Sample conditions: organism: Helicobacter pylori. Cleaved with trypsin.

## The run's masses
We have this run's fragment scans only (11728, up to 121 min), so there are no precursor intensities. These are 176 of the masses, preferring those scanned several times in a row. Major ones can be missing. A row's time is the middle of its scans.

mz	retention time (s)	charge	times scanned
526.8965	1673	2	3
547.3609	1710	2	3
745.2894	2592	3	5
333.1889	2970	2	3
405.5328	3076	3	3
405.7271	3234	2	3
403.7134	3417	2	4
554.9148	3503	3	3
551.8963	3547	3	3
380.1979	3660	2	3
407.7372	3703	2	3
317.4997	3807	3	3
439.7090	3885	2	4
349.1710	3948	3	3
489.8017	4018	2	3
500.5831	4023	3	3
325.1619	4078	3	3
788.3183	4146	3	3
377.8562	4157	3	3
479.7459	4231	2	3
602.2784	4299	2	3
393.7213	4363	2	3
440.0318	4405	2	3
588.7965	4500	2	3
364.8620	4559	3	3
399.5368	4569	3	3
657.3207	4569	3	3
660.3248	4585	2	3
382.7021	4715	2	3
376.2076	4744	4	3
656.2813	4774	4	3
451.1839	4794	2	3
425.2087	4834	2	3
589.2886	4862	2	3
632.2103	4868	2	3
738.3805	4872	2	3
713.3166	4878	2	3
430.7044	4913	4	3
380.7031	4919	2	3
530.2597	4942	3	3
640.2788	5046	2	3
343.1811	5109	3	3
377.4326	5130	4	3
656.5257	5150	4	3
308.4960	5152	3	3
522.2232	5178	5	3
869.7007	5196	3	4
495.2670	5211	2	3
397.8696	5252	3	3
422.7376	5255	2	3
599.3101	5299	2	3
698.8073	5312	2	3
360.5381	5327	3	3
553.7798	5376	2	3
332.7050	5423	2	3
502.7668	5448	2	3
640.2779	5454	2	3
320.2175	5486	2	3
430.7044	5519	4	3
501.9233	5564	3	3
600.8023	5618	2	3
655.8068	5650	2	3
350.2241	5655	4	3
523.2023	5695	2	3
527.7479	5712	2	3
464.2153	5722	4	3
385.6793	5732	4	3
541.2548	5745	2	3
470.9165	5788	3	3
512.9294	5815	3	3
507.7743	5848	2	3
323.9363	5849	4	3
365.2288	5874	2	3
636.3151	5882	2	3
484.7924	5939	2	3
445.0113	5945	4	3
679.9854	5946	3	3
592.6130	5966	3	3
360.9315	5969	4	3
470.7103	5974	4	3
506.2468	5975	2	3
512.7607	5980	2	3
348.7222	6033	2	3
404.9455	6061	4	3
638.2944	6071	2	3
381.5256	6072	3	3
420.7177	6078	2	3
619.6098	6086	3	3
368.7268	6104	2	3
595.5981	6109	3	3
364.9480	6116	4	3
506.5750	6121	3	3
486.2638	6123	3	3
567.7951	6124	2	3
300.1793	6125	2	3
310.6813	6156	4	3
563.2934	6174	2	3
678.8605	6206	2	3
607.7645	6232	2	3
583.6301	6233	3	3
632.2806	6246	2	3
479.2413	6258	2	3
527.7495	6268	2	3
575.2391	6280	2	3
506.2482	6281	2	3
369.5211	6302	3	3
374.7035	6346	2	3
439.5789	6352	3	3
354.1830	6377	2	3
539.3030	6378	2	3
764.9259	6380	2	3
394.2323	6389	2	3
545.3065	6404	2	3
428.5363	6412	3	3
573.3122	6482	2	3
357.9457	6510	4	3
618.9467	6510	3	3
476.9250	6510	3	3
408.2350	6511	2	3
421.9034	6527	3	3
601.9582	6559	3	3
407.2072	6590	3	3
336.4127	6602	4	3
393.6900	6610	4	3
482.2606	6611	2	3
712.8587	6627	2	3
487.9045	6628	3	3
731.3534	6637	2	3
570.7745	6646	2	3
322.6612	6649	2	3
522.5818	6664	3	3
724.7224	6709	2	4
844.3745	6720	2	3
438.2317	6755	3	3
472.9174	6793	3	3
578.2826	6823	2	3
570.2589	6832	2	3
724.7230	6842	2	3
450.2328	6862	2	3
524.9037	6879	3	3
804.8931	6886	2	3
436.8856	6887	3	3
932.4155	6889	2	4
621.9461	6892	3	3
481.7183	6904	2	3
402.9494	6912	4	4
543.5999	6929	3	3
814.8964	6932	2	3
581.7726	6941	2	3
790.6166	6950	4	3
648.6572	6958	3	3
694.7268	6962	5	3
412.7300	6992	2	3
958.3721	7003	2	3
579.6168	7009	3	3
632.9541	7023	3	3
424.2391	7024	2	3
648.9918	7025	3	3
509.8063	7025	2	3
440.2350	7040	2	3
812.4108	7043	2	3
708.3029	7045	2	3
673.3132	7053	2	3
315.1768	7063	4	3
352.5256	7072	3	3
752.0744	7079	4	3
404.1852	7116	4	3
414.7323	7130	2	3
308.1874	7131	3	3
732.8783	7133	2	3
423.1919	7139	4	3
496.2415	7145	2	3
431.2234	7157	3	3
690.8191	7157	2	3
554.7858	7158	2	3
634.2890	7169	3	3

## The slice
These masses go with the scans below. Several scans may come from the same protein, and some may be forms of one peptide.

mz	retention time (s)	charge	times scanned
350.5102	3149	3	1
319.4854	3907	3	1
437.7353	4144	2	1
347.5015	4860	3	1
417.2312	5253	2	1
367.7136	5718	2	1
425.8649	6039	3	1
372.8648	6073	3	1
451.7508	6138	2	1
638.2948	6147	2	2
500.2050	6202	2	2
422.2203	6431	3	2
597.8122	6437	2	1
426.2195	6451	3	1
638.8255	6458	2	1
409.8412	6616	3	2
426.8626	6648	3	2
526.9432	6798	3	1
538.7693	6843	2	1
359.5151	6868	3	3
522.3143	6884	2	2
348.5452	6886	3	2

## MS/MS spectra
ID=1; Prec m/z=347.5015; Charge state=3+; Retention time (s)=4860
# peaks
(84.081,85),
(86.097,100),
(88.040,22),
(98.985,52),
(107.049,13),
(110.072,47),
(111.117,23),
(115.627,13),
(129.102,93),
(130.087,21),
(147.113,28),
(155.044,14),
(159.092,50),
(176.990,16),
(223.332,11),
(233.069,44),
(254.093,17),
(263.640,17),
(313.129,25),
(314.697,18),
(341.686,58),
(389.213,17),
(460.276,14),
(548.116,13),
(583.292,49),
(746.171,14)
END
Labelled peaks: {"147.113": "y1 +K", "389.213": "y3 +NQ", "263.640": "y4²⁺ +H", "583.292": "y5 +G", "341.686": "y6²⁺ +V", "129.102": "y1-H2O", "130.087": "y1-NH3", "155.044": "b2-H2O", "88.040": "a1", "84.081": "immonium K-NH3", "110.072": "immonium H", "159.092": "immonium W"}
Plausible peptides:
- DGWVGHNQK (confidence 0.99)
Source protein: Type I restriction enzyme endonuclease subunit (EC574_02500, A0A438ZK57)

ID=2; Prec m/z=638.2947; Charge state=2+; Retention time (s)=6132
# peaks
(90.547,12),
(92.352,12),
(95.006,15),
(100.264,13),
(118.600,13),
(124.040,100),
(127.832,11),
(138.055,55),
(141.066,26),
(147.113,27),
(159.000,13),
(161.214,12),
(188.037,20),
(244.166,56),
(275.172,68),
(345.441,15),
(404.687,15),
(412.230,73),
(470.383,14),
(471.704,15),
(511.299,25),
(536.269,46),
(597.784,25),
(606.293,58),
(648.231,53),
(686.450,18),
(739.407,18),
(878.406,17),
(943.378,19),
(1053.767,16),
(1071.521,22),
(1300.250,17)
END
Labelled peaks: {"147.113": "y1 +K", "275.172": "y3 +GA", "412.230": "y4 +H", "511.299": "y5 +V", "739.407": "y7 +DL", "1071.521": "y11", "536.269": "y11²⁺", "141.066": "b2-CH4SO", "606.293": "p-CH4SO²⁺"}
Plausible peptides:
- GM[Oxidation]GGAM[Oxidation]DLVHGAK (confidence 0.99)
Source protein: Succinyl-CoA:3-ketoacid coenzyme A transferase subunit B (scoB, P56007)

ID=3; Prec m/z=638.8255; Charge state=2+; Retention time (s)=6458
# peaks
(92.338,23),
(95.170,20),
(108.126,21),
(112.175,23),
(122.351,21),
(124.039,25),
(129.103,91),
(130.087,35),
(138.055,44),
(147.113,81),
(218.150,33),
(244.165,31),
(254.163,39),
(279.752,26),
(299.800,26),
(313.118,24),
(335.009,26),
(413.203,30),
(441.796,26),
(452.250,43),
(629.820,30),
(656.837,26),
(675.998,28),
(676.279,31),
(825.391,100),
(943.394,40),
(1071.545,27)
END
Labelled peaks: {"147.113": "y1 +K", "218.150": "y2 +A", "452.250": "y4 +YA", "254.163": "b2 +RP", "825.391": "b7", "413.203": "b7²⁺", "129.103": "y1-H2O", "130.087": "y1-NH3", "629.820": "p-H2O²⁺"}
Plausible peptides:
- RPHYGVDYAAK (confidence 0.90)
Source protein: Metalloendopeptidase like protein (NCTC13338_01021, A0A377IRH3)

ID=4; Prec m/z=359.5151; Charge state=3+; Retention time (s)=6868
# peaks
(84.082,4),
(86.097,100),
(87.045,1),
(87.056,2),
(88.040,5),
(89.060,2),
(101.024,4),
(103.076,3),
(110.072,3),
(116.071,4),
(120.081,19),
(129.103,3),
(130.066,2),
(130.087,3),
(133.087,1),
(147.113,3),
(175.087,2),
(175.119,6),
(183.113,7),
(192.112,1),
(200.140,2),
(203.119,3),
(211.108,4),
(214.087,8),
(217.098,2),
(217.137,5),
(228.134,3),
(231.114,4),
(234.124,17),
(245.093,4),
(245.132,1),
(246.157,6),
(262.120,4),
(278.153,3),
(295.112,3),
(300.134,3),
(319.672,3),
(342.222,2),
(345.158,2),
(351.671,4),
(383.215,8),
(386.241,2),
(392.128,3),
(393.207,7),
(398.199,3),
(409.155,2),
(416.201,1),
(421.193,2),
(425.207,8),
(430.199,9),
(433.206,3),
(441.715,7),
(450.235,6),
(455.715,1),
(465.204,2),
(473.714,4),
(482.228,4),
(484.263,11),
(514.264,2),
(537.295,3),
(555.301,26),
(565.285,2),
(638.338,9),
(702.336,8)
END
Labelled peaks: {"175.119": "y1 +R", "246.157": "y2 +A", "383.215": "y3 +H", "192.112": "y3²⁺", "484.263": "y4 +T", "555.301": "y5 +A", "278.153": "y5²⁺", "702.336": "y6 +M[Oxidation]", "351.671": "y6²⁺", "425.207": "y7²⁺ +F", "482.228": "y8²⁺ +N", "228.134": "b2 +IN", "234.124": "y4-NH3²⁺", "537.295": "y5-H2O", "638.338": "y6-CH4SO", "319.672": "y6-CH4SO²⁺", "393.207": "y7-CH4SO²⁺", "473.714": "y8-NH3²⁺", "211.108": "b2-NH3", "200.140": "a2", "262.120": "internal NF", "295.112": "internal FM[Oxidation]", "409.155": "internal NFM[Oxidation]", "86.097": "immonium L/I", "87.056": "immonium N", "110.072": "immonium H", "120.081": "immonium F"}
Plausible peptides:
- INFM[Oxidation]ATHAR (confidence 0.99)
Source protein: 3,4-dihydroxy-2-butanone 4-phosphate synthase (ribBA, A0AAD1G3M7)

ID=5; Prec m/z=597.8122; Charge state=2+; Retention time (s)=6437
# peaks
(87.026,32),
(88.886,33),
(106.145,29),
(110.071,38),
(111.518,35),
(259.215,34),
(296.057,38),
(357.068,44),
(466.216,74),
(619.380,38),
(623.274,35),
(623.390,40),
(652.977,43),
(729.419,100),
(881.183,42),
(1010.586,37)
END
Labelled peaks: {"729.419": "y6", "466.216": "b4", "110.071": "immonium H"}
Plausible peptides:
- GRHDPC[Carbamidomethyl]IAIR (confidence 0.60)
Source protein: Chorismate synthase (aroC, P56122), if the peptide is right

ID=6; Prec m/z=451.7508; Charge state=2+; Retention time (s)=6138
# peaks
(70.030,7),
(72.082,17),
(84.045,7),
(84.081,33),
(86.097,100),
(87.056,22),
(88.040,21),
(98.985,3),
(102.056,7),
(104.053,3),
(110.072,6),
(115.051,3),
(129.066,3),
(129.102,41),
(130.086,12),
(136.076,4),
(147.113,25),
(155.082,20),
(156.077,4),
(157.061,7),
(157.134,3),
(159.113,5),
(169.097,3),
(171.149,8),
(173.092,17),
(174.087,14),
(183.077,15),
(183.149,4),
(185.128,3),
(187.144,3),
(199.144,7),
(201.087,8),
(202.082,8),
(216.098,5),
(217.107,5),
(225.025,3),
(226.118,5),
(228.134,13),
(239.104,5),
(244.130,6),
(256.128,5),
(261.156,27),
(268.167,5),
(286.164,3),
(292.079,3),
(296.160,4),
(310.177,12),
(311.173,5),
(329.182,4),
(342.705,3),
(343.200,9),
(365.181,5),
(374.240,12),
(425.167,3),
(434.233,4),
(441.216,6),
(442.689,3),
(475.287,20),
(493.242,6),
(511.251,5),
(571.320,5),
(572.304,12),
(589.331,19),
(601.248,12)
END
Labelled peaks: {"147.113": "y1 +K", "261.156": "y2 +N", "374.240": "y3 +L", "475.287": "y4 +T", "589.331": "y5 +N", "201.087": "b2 +EA", "129.102": "y1-H2O", "130.086": "y1-NH3", "244.130": "y2-NH3", "571.320": "y5-H2O", "572.304": "y5-NH3", "286.164": "y5-H2O²⁺", "342.705": "y6-H2O²⁺", "343.200": "y6-NH3²⁺", "183.077": "b2-H2O", "296.160": "b3-H2O", "511.251": "b5-H2O", "102.056": "a1", "173.092": "a2", "157.134": "internal AL-CO", "185.128": "internal AL", "216.098": "internal NT", "228.134": "internal LN", "311.173": "internal LNT-H2O", "329.182": "internal LNT", "84.045": "immonium E-H2O", "84.081": "immonium K-NH3", "86.097": "immonium L/I", "87.056": "immonium N"}
Plausible peptides:
- EALNTLNK (confidence 0.99)
Source protein: SabA N-terminal extracellular adhesion domain-containing protein (BB451_04060, A0AB73QFC4)

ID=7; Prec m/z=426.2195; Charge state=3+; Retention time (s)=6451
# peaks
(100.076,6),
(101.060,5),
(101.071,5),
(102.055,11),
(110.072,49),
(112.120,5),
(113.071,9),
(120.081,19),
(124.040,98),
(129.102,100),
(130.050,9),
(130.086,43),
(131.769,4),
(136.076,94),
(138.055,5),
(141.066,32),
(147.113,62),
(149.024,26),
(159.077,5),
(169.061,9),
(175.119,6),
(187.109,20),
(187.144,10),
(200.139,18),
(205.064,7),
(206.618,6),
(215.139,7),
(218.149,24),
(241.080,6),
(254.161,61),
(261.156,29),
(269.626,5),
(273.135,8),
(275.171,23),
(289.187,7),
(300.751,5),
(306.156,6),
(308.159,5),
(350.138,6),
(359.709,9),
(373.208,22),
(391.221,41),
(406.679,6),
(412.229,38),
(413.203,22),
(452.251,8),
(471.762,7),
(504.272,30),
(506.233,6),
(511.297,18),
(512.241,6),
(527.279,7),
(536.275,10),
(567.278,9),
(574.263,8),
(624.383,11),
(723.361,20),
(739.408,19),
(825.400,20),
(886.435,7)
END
The same neutral mass as scan 3, in a different charge state and at about the same time. The peaks in common include that scan's b2, b7, b7²⁺, y1, y2 and y4.
Labelled peaks: {"147.113": "y1 +K", "218.149": "y2 +A", "289.187": "y3 +A", "452.251": "y4 +Y", "567.278": "y5 +D", "723.361": "y7 +GV", "886.435": "y8 +Y", "254.161": "b2 +RP", "391.221": "b3 +H", "306.156": "b5²⁺ +YG", "825.400": "b7 +VD", "413.203": "b7²⁺", "129.102": "y1-H2O", "130.086": "y1-NH3", "200.139": "y2-H2O", "373.208": "b3-H2O", "187.109": "b3-H2O²⁺", "536.275": "b4-H2O", "350.138": "internal DYA", "110.072": "immonium H", "136.076": "immonium Y"}
Plausible peptides:
- RPHYGVDYAAK (confidence 0.99)
Source protein: Metalloendopeptidase like protein (NCTC13338_01021, A0A377IRH3)
Another precursor seems to contribute: GM[Oxidation]GGAM[Oxidation]DLVHGAK [z=3] - b2 205.064, y3 275.171, y4 412.229, y5 511.297, y6 624.383, y7 739.408

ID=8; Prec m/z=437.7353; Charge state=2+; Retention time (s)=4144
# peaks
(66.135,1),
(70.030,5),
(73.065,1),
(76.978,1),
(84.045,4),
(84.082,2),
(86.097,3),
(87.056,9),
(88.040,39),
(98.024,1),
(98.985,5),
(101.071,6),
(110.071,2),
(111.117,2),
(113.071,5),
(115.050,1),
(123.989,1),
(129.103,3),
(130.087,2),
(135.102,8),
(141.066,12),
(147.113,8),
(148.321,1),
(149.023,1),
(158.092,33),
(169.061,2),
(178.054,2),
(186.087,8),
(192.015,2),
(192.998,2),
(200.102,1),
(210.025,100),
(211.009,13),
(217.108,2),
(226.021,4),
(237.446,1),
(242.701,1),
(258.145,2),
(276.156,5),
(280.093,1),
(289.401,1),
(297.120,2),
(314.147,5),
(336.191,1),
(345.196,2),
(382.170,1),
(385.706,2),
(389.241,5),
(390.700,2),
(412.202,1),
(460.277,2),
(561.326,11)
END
Labelled peaks: {"147.113": "y1 +K", "276.156": "y2 +E", "389.241": "y3 +L", "460.277": "y4 +A", "561.326": "y5 +T", "345.196": "y6²⁺ +Q", "186.087": "b2 +NA", "314.147": "b3 +Q", "129.103": "y1-H2O", "130.087": "y1-NH3", "258.145": "y2-H2O", "336.191": "y6-H2O²⁺", "169.061": "b2-NH3", "297.120": "b3-NH3", "87.056": "a1", "158.092": "a2", "84.045": "immonium E-H2O", "84.082": "immonium K-NH3", "86.097": "immonium L/I", "101.071": "immonium Q"}
Plausible peptides:
- NAQTALEK (confidence 0.99)
Source protein: a variant or close relative of SabA N-terminal extracellular adhesion domain-containing protein (BB451_04060, A0AB73QFC4)

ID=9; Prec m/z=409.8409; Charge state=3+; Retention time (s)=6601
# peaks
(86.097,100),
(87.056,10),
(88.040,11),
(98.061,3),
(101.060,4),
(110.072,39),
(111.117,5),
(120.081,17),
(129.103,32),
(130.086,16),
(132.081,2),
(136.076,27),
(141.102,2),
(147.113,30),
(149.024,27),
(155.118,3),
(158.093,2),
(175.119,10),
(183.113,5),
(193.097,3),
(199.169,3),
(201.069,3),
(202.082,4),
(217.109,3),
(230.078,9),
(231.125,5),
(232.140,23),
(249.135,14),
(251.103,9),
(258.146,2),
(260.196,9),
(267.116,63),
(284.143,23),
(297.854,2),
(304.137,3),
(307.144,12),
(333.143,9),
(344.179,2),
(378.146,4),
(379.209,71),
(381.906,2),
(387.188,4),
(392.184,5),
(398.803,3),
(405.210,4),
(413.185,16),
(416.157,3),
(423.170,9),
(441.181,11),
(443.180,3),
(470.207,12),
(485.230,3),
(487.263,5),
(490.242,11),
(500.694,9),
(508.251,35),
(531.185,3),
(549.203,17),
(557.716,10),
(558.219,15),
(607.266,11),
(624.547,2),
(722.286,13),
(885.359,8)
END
Labelled peaks: {"147.113": "y1 +K", "307.144": "y2 +C[Carbamidomethyl]", "470.207": "y3 +Y", "607.266": "y4 +H", "304.137": "y4²⁺", "722.286": "y5 +D", "885.359": "y6 +Y", "443.180": "y6²⁺", "500.694": "y7²⁺ +D", "557.716": "y8²⁺ +N", "129.103": "y1-H2O", "130.086": "y1-NH3", "549.203": "y8-NH3²⁺", "416.157": "internal YDH", "531.185": "internal DYDH", "86.097": "immonium L/I", "87.056": "immonium N", "88.040": "immonium D", "110.072": "immonium H", "136.076": "immonium Y"}
Plausible peptides:
- INDYDHYC[Carbamidomethyl]K (confidence 0.99)
Source protein: D-2-hydroxyacid dehydrogenase (EGM89_02125, A0AB74KMP9)

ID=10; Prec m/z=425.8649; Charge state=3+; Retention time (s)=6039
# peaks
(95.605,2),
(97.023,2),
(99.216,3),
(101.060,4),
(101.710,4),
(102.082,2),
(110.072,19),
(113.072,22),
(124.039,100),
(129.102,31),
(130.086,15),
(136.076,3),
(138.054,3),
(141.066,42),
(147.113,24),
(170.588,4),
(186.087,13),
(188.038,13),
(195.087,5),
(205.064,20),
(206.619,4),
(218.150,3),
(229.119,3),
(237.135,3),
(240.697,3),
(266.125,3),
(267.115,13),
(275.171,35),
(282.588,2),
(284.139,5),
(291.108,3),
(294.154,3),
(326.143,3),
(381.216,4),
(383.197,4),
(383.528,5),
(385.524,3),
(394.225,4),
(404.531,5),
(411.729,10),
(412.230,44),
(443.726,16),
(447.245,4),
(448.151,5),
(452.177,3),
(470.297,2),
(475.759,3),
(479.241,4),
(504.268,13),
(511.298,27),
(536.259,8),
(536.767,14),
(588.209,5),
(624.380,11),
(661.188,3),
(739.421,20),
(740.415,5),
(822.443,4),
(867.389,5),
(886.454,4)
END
The same neutral mass as scan 2, at another charge, but 2 min earlier. Recurring here: scan 2's y1, y3, y4, y5 and y11²⁺.
Labelled peaks: {"147.113": "y1 +K", "218.150": "y2 +A", "275.171": "y3 +G", "412.230": "y4 +H", "206.619": "y4²⁺", "511.298": "y5 +V", "624.380": "y6 +L", "886.454": "y8 +M[Oxidation]D", "443.726": "y8²⁺", "479.241": "y9²⁺ +A", "536.259": "y11²⁺ +GG", "205.064": "b2 +GM[Oxidation]", "129.102": "y1-H2O", "130.086": "y1-NH3", "822.443": "y8-CH4SO", "411.729": "y8-CH4SO²⁺", "447.245": "y9-CH4SO²⁺", "504.268": "y11-CH4SO²⁺", "141.066": "b2-CH4SO", "326.143": "b5-CH4SO", "588.209": "b7-CH4SO", "404.531": "p-CH4SO³⁺", "186.087": "internal GGA", "266.125": "internal HGA", "294.154": "internal VHG", "110.072": "immonium H"}
Plausible peptides:
- GM[Oxidation]GGAM[Oxidation]DLVHGAK (confidence 0.99)
Source protein: Succinyl-CoA:3-ketoacid coenzyme A transferase subunit B (scoB, P56007)

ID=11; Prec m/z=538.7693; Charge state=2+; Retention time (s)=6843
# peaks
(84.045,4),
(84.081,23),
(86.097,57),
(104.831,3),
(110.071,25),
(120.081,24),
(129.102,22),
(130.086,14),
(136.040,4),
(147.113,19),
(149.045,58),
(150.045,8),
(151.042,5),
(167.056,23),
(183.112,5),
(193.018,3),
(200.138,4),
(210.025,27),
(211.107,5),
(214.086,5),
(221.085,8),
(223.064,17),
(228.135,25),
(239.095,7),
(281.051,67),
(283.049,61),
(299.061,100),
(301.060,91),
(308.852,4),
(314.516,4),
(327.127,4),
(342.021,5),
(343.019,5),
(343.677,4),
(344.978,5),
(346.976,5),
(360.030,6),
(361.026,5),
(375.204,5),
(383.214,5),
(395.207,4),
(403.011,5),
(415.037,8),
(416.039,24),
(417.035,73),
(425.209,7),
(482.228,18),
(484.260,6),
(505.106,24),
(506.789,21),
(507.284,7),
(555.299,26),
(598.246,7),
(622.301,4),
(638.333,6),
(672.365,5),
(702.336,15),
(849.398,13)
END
The same neutral mass as scan 4, in a different charge state and at about the same time. The peaks in common include scan 4's b2, y3, y4, y5, y6, y7²⁺ and y8²⁺.
Labelled peaks: {"383.214": "y3 +HAR", "484.260": "y4 +T", "555.299": "y5 +A", "702.336": "y6 +M[Oxidation]", "849.398": "y7 +F", "425.209": "y7²⁺", "482.228": "y8²⁺ +N", "228.135": "b2 +IN", "375.204": "b3 +F", "638.333": "y6-CH4SO", "211.107": "b2-NH3", "200.138": "a2", "86.097": "immonium L/I", "110.071": "immonium H", "120.081": "immonium F"}
Plausible peptides:
- INFM[Oxidation]ATHAR (confidence 0.99)
Source protein: 3,4-dihydroxy-2-butanone 4-phosphate synthase (ribBA, A0AAD1G3M7)

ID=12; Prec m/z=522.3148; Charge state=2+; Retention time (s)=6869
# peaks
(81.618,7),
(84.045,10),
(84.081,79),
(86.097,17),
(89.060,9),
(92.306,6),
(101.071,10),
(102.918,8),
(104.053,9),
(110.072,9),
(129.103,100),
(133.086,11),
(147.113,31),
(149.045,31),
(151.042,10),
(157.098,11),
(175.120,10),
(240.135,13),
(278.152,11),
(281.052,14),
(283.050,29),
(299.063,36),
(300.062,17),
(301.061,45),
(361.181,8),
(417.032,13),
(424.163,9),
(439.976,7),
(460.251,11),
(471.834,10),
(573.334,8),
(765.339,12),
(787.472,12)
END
Labelled peaks: {"175.120": "y1 +R", "361.181": "y3 +GE", "460.251": "y4 +V", "573.334": "y5 +L", "787.472": "y7 +TL", "240.135": "b2-NH3", "84.045": "immonium E-H2O", "84.081": "immonium K-NH3", "86.097": "immonium L/I", "101.071": "immonium Q"}
Plausible peptides:
- KQTLLVGER (confidence 0.90)
Source protein: Metalloendopeptidase like protein (NCTC13338_01021, A0A377IRH3)

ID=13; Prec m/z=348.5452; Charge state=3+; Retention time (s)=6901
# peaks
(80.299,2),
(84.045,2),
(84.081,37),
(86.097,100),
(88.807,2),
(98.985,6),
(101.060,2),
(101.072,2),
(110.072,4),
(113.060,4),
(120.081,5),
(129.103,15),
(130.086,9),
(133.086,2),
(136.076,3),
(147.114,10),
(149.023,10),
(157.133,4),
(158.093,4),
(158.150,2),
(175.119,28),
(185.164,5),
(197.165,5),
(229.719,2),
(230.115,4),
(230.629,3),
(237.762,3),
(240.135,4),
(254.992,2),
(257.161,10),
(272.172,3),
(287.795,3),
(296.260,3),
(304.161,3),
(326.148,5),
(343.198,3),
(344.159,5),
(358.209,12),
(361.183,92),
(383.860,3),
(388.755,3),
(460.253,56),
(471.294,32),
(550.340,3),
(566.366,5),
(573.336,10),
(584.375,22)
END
The same neutral mass as scan 12, in a different charge state. The peaks in common include scan 12's y1, y3, y4 and y5.
Labelled peaks: {"175.119": "y1 +R", "304.161": "y2 +E", "361.183": "y3 +G", "460.253": "y4 +V", "230.629": "y4²⁺", "573.336": "y5 +L", "257.161": "b2 +KQ", "358.209": "b3 +T", "471.294": "b4 +L", "584.375": "b5 +L", "158.093": "y1-NH3", "344.159": "y3-NH3", "240.135": "b2-NH3", "120.081": "b2-H2O²⁺", "566.366": "b5-H2O", "230.115": "internal QT", "343.198": "internal QTL", "84.045": "immonium E-H2O", "84.081": "immonium K-NH3", "86.097": "immonium L/I", "101.072": "immonium Q"}
Plausible peptides:
- KQTLLVGER (confidence 0.99)
Source protein: Metalloendopeptidase like protein (NCTC13338_01021, A0A377IRH3)

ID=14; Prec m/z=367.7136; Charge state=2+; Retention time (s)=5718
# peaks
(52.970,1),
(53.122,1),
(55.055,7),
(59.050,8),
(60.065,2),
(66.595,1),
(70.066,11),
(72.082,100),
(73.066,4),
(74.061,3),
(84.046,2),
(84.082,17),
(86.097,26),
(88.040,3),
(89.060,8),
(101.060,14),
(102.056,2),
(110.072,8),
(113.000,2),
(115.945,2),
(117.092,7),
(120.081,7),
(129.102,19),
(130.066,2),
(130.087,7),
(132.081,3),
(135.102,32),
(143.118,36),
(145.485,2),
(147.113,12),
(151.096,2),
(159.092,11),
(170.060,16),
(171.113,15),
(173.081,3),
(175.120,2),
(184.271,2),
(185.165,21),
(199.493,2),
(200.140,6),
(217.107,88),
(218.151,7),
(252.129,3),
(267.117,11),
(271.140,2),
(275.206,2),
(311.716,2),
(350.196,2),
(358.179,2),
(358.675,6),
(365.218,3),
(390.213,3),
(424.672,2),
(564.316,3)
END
Labelled peaks: {"147.113": "y1 +K", "218.151": "y2 +A", "365.218": "y3 +F", "564.316": "y6 +AGA", "171.113": "b2 +VA", "129.102": "y1-H2O", "130.087": "y1-NH3", "200.140": "y2-H2O", "143.118": "a2", "271.140": "internal AAGA", "72.082": "immonium V", "84.082": "immonium K-NH3", "120.081": "immonium F"}
Plausible peptides:
- VAAGAFAK (confidence 0.95)
Source protein: Chorismate synthase (aroC, P56122)

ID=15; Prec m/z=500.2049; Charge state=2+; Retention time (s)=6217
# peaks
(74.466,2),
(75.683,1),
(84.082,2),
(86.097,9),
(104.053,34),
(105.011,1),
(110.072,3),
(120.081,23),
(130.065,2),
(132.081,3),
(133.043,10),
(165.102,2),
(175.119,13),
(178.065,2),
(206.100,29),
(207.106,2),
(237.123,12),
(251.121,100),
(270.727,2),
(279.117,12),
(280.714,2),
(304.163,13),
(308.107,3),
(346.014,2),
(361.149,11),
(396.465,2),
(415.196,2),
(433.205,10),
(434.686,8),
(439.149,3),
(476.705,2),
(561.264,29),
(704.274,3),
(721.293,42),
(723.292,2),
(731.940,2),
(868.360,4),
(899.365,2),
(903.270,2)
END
Labelled peaks: {"175.119": "y1 +R", "304.163": "y2 +E", "433.205": "y3 +E", "561.264": "y4 +Q", "721.293": "y5 +C[Carbamidomethyl]", "361.149": "y5²⁺", "868.360": "y6 +F", "434.686": "y6²⁺", "279.117": "b2 +MF", "439.149": "b3 +C[Carbamidomethyl]", "415.196": "y3-H2O", "704.274": "y5-NH3", "251.121": "a2", "308.107": "internal FC[Carbamidomethyl]", "104.053": "immonium M", "120.081": "immonium F", "133.043": "immonium C(cam)"}
Plausible peptides:
- MFC[Carbamidomethyl]QEER (confidence 0.99)
Source protein: 3,4-dihydroxy-2-butanone 4-phosphate synthase (ribBA, A0AAD1G3M7)

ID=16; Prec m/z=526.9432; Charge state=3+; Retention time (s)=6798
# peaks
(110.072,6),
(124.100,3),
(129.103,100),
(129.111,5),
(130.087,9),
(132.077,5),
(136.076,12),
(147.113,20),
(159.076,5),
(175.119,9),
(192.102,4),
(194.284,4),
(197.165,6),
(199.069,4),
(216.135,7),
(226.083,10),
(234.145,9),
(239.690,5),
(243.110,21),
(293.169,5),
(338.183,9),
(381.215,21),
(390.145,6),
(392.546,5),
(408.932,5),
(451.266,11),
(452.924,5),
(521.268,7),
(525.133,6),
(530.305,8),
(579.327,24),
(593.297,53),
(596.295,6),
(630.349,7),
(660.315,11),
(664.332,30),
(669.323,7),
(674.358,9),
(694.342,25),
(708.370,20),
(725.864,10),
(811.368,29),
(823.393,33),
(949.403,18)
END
Labelled peaks: {"175.119": "y1 +R", "338.183": "y2 +Y", "451.266": "y3 +L", "579.327": "y4 +Q", "708.370": "y5 +E", "823.393": "y6 +D", "669.323": "y10²⁺", "725.864": "y11²⁺ +L", "660.315": "y10-H2O²⁺", "694.342": "b11-NH3²⁺", "521.268": "p-NH3³⁺", "136.076": "immonium Y"}
Plausible peptides:
- KLEQEKDEQLYR (confidence 0.99)
Source protein: TolC family protein (C2R92_08165, A0A2T6SKJ1)
Another precursor seems to contribute: NQM[Oxidation]APDFSK [z=2] - y1 147.113, y2 234.145, b2 243.110, y3 381.215, b3 390.145, y5 593.297, y6 664.332, y7 811.368

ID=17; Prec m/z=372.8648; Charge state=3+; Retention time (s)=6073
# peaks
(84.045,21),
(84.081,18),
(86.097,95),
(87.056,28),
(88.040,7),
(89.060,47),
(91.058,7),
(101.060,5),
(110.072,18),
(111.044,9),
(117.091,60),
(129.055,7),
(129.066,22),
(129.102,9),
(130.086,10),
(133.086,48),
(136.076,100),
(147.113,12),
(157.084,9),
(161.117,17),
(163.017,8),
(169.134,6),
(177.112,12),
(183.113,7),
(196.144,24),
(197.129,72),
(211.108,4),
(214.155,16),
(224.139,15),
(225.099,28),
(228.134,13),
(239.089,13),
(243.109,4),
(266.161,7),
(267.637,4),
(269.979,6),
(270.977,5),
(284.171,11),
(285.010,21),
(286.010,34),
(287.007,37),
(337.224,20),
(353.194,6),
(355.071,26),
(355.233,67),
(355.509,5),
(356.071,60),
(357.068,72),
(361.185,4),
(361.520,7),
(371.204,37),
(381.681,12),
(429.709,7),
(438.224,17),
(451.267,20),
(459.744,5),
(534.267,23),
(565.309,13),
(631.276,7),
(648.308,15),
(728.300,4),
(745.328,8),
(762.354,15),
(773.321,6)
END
Labelled peaks: {"147.113": "y1 +K", "284.171": "y2 +H", "371.204": "y3 +S", "534.267": "y4 +Y", "267.637": "y4²⁺", "648.308": "y5 +N", "762.354": "y6 +N", "381.681": "y6²⁺", "438.224": "y7²⁺ +L", "355.233": "b3 +QIL", "129.102": "y1-H2O", "130.086": "y1-NH3", "266.161": "y2-H2O", "353.194": "y3-H2O", "745.328": "y6-NH3", "429.709": "y7-NH3²⁺", "224.139": "b2-H2O", "337.224": "b3-H2O", "451.267": "b4-H2O", "565.309": "b5-H2O", "214.155": "a2", "225.099": "internal SH", "228.134": "internal LN", "84.045": "immonium Q-NH3", "84.081": "immonium K-NH3", "86.097": "immonium L/I", "87.056": "immonium N", "110.072": "immonium H", "136.076": "immonium Y"}
Plausible peptides:
- QILNNYSHK (confidence 0.99)
Source protein: TolC family protein (C2R92_08165, A0A2T6SKJ1)

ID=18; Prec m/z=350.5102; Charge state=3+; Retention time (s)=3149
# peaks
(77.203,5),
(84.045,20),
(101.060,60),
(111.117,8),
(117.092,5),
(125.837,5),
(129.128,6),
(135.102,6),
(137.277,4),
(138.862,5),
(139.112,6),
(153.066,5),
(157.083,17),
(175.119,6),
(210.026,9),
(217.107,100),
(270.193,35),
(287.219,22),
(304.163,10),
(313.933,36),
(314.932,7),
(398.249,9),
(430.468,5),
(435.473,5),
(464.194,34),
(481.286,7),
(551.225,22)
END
Labelled peaks: {"175.119": "y1 +R", "304.163": "y2 +E", "464.194": "y3 +C[Carbamidomethyl]", "551.225": "y4 +S", "270.193": "b2 +RL", "398.249": "b3 +Q", "481.286": "b4-H2O", "84.045": "immonium E-H2O"}
Plausible peptides:
- RLQTSC[Carbamidomethyl]ER (confidence 0.99)
Source protein: Branched-chain-amino-acid aminotransferase (AA977_06480, A0A1A9HFK4)

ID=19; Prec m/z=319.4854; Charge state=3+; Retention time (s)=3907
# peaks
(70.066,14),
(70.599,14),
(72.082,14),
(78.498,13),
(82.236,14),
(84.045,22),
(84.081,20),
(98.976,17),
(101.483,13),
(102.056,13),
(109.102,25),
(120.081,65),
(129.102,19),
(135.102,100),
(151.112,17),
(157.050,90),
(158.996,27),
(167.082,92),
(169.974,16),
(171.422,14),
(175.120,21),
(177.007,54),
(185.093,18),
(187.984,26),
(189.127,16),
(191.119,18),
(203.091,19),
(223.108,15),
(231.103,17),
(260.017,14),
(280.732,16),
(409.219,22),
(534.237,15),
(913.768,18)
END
Labelled peaks: {"175.120": "y1 +R", "120.081": "immonium F"}
Plausible peptides:
- NFAMGFNR (confidence 0.60)
Source protein: 4-hydroxybenzoate polyprenyltransferase (C2842_07055, A0AAC8N3B1), if the peptide is right

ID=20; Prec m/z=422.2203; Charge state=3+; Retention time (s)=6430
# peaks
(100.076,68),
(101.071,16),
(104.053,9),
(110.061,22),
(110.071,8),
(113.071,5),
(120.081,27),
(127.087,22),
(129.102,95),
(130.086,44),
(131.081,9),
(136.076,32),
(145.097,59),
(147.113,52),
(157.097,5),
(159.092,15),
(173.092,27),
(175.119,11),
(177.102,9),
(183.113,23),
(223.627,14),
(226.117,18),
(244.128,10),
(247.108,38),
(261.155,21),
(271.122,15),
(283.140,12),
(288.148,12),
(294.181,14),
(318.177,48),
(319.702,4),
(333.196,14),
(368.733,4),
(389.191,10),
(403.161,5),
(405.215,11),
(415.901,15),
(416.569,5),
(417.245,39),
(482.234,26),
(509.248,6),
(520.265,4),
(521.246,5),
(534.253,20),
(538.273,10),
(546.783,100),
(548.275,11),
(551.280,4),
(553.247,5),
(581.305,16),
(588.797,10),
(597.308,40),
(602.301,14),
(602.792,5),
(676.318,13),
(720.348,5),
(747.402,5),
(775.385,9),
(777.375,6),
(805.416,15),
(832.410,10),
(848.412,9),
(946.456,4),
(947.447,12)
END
Labelled peaks: {"147.113": "y1 +K", "261.155": "y2 +N", "131.081": "y2²⁺", "318.177": "y3 +G", "417.245": "y4 +V", "805.416": "y7 +PYQ", "546.783": "y9²⁺ +MR", "597.308": "y10²⁺ +T", "173.092": "b2 +AT", "720.348": "b6", "848.412": "b7 +Q", "129.102": "y1-H2O", "130.086": "y1-NH3", "244.128": "y2-NH3", "538.273": "y9-NH3²⁺", "588.797": "y10-NH3²⁺", "145.097": "a2", "157.097": "internal VG", "288.148": "internal MR", "101.071": "immonium Q", "104.053": "immonium M", "136.076": "immonium Y"}
Plausible peptides:
- ATMRPYQVGNK (confidence 0.99)
Source protein: Probable endolytic peptidoglycan transglycosylase RlpA (rlpA, A0A6F8EW92)

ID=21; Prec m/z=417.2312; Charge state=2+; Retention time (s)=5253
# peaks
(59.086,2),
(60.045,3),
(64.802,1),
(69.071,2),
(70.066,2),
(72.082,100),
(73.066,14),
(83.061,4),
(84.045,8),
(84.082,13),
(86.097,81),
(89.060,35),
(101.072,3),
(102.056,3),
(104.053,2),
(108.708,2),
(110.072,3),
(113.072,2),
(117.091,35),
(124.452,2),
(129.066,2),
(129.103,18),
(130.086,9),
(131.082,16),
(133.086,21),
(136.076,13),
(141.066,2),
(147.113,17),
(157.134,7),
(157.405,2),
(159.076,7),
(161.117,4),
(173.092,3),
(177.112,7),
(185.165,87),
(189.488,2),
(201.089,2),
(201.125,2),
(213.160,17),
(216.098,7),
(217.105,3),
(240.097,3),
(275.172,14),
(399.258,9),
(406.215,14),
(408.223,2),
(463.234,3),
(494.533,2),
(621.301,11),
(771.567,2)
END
Labelled peaks: {"147.113": "y1 +K", "275.172": "y3 +GA", "406.215": "y4 +M", "621.301": "y6 +SQ", "213.160": "b2 +VL", "129.103": "y1-H2O", "130.086": "y1-NH3", "201.125": "y2-NH3", "185.165": "a2", "408.223": "p-H2O²⁺", "129.066": "internal GA", "216.098": "internal SQ", "60.045": "immonium S", "72.082": "immonium V", "84.045": "immonium Q-NH3", "84.082": "immonium K-NH3", "86.097": "immonium L/I", "101.072": "immonium Q", "104.053": "immonium M"}
Plausible peptides:
- VLSQMGAK (confidence 0.85)
Source protein: Alanine dehydrogenase 1 (HK440_00595, A0AAE7AS78)

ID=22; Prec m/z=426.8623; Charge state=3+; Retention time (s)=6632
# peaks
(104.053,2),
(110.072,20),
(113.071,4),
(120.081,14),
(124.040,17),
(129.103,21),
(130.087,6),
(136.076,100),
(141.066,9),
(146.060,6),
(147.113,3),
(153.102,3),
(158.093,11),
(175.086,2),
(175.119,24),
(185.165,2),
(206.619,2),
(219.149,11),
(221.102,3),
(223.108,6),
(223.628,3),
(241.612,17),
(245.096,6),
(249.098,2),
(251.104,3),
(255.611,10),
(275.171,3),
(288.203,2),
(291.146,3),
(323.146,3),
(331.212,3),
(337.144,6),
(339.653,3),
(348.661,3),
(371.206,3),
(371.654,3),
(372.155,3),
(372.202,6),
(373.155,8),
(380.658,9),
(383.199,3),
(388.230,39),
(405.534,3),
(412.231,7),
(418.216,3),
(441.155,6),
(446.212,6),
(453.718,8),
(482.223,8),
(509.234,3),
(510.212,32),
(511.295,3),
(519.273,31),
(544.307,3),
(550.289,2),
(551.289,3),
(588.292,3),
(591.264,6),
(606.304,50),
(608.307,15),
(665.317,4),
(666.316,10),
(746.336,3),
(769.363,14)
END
Labelled peaks: {"175.119": "y1 +R", "331.212": "y3 +GV", "388.230": "y4 +G", "519.273": "y5 +M", "606.304": "y6 +S", "769.363": "y7 +Y", "453.718": "y8²⁺ +H", "591.264": "y10²⁺ +M[Oxidation]Q", "245.096": "b2 +PM[Oxidation]", "373.155": "b3 +Q", "510.212": "b4 +H", "255.611": "b4²⁺", "337.144": "b5²⁺ +Y", "380.658": "b6²⁺ +S", "158.093": "y1-NH3", "371.206": "y4-NH3", "588.292": "y6-H2O", "509.234": "y9-NH3²⁺", "446.212": "b4-CH4SO", "371.654": "b6-H2O²⁺", "223.108": "internal YS-CO", "251.104": "internal YS", "104.053": "immonium M", "110.072": "immonium H", "136.076": "immonium Y"}
Plausible peptides:
- PM[Oxidation]QHYSMGGVR (confidence 0.99)
Source protein: Fumarate reductase flavoprotein subunit (frdA, O06913)

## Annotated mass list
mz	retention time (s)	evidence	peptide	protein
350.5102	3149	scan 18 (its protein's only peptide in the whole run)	RLQTSC[Carbamidomethyl]ER	Branched-chain-amino-acid aminotransferase (A0A1A9HFK4) (rests on one peptide)
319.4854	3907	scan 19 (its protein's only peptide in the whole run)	NFAMGFNR (uncertain)	4-hydroxybenzoate polyprenyltransferase (A0AAC8N3B1), if the peptide is right (rests on one peptide)
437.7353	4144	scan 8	NAQTALEK	a variant or close relative of SabA N-terminal extracellular adhesion domain-containing protein (A0AB73QFC4)
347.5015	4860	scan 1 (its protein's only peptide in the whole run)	DGWVGHNQK	Type I restriction enzyme endonuclease subunit (A0A438ZK57) (rests on one peptide)
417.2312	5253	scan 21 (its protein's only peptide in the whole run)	VLSQMGAK	Alanine dehydrogenase 1 (A0AAE7AS78) (rests on one peptide)
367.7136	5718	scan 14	VAAGAFAK	aroC
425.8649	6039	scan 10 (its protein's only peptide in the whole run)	GM[Oxidation]GGAM[Oxidation]DLVHGAK	scoB (rests on one peptide)
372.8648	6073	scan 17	QILNNYSHK	TolC family protein (A0A2T6SKJ1)
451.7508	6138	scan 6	EALNTLNK	SabA N-terminal extracellular adhesion domain-containing protein (A0AB73QFC4)
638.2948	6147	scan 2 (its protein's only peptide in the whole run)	GM[Oxidation]GGAM[Oxidation]DLVHGAK	scoB (rests on one peptide)
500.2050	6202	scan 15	MFC[Carbamidomethyl]QEER	ribBA
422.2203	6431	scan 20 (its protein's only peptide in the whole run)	ATMRPYQVGNK	rlpA (rests on one peptide)
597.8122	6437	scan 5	GRHDPC[Carbamidomethyl]IAIR (uncertain)	aroC, if the peptide is right
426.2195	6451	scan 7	RPHYGVDYAAK	Metalloendopeptidase like protein (A0A377IRH3)
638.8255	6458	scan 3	RPHYGVDYAAK	Metalloendopeptidase like protein (A0A377IRH3)
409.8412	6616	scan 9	INDYDHYC[Carbamidomethyl]K	D-2-hydroxyacid dehydrogenase (A0AB74KMP9)
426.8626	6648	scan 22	PM[Oxidation]QHYSMGGVR	frdA
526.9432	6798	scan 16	KLEQEKDEQLYR	TolC family protein (A0A2T6SKJ1)
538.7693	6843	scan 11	INFM[Oxidation]ATHAR	ribBA
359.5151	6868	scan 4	INFM[Oxidation]ATHAR	ribBA
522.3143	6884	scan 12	KQTLLVGER	Metalloendopeptidase like protein (A0A377IRH3)
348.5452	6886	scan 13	KQTLLVGER	Metalloendopeptidase like protein (A0A377IRH3)

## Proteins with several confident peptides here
- Scans 3, 7, 12 and 13: 2 peptides of Metalloendopeptidase like protein (NCTC13338_01021, A0A377IRH3). These scans cover residues 38-46 and 260-270 of its 619 residues.
- Scans 4, 11 and 15: 2 peptides of 3,4-dihydroxy-2-butanone 4-phosphate synthase (ribBA, A0AAD1G3M7). These scans cover residues 45-53 and 209-215 of its 344 residues.
- Scans 6 and 8: 2 peptides of SabA N-terminal extracellular adhesion domain-containing protein (BB451_04060, A0AB73QFC4) or of its close relatives.
- Scans 16 and 17: 2 peptides of TolC family protein (C2R92_08165, A0A2T6SKJ1). These scans cover residues 37-45 and 389-400 of its 482 residues.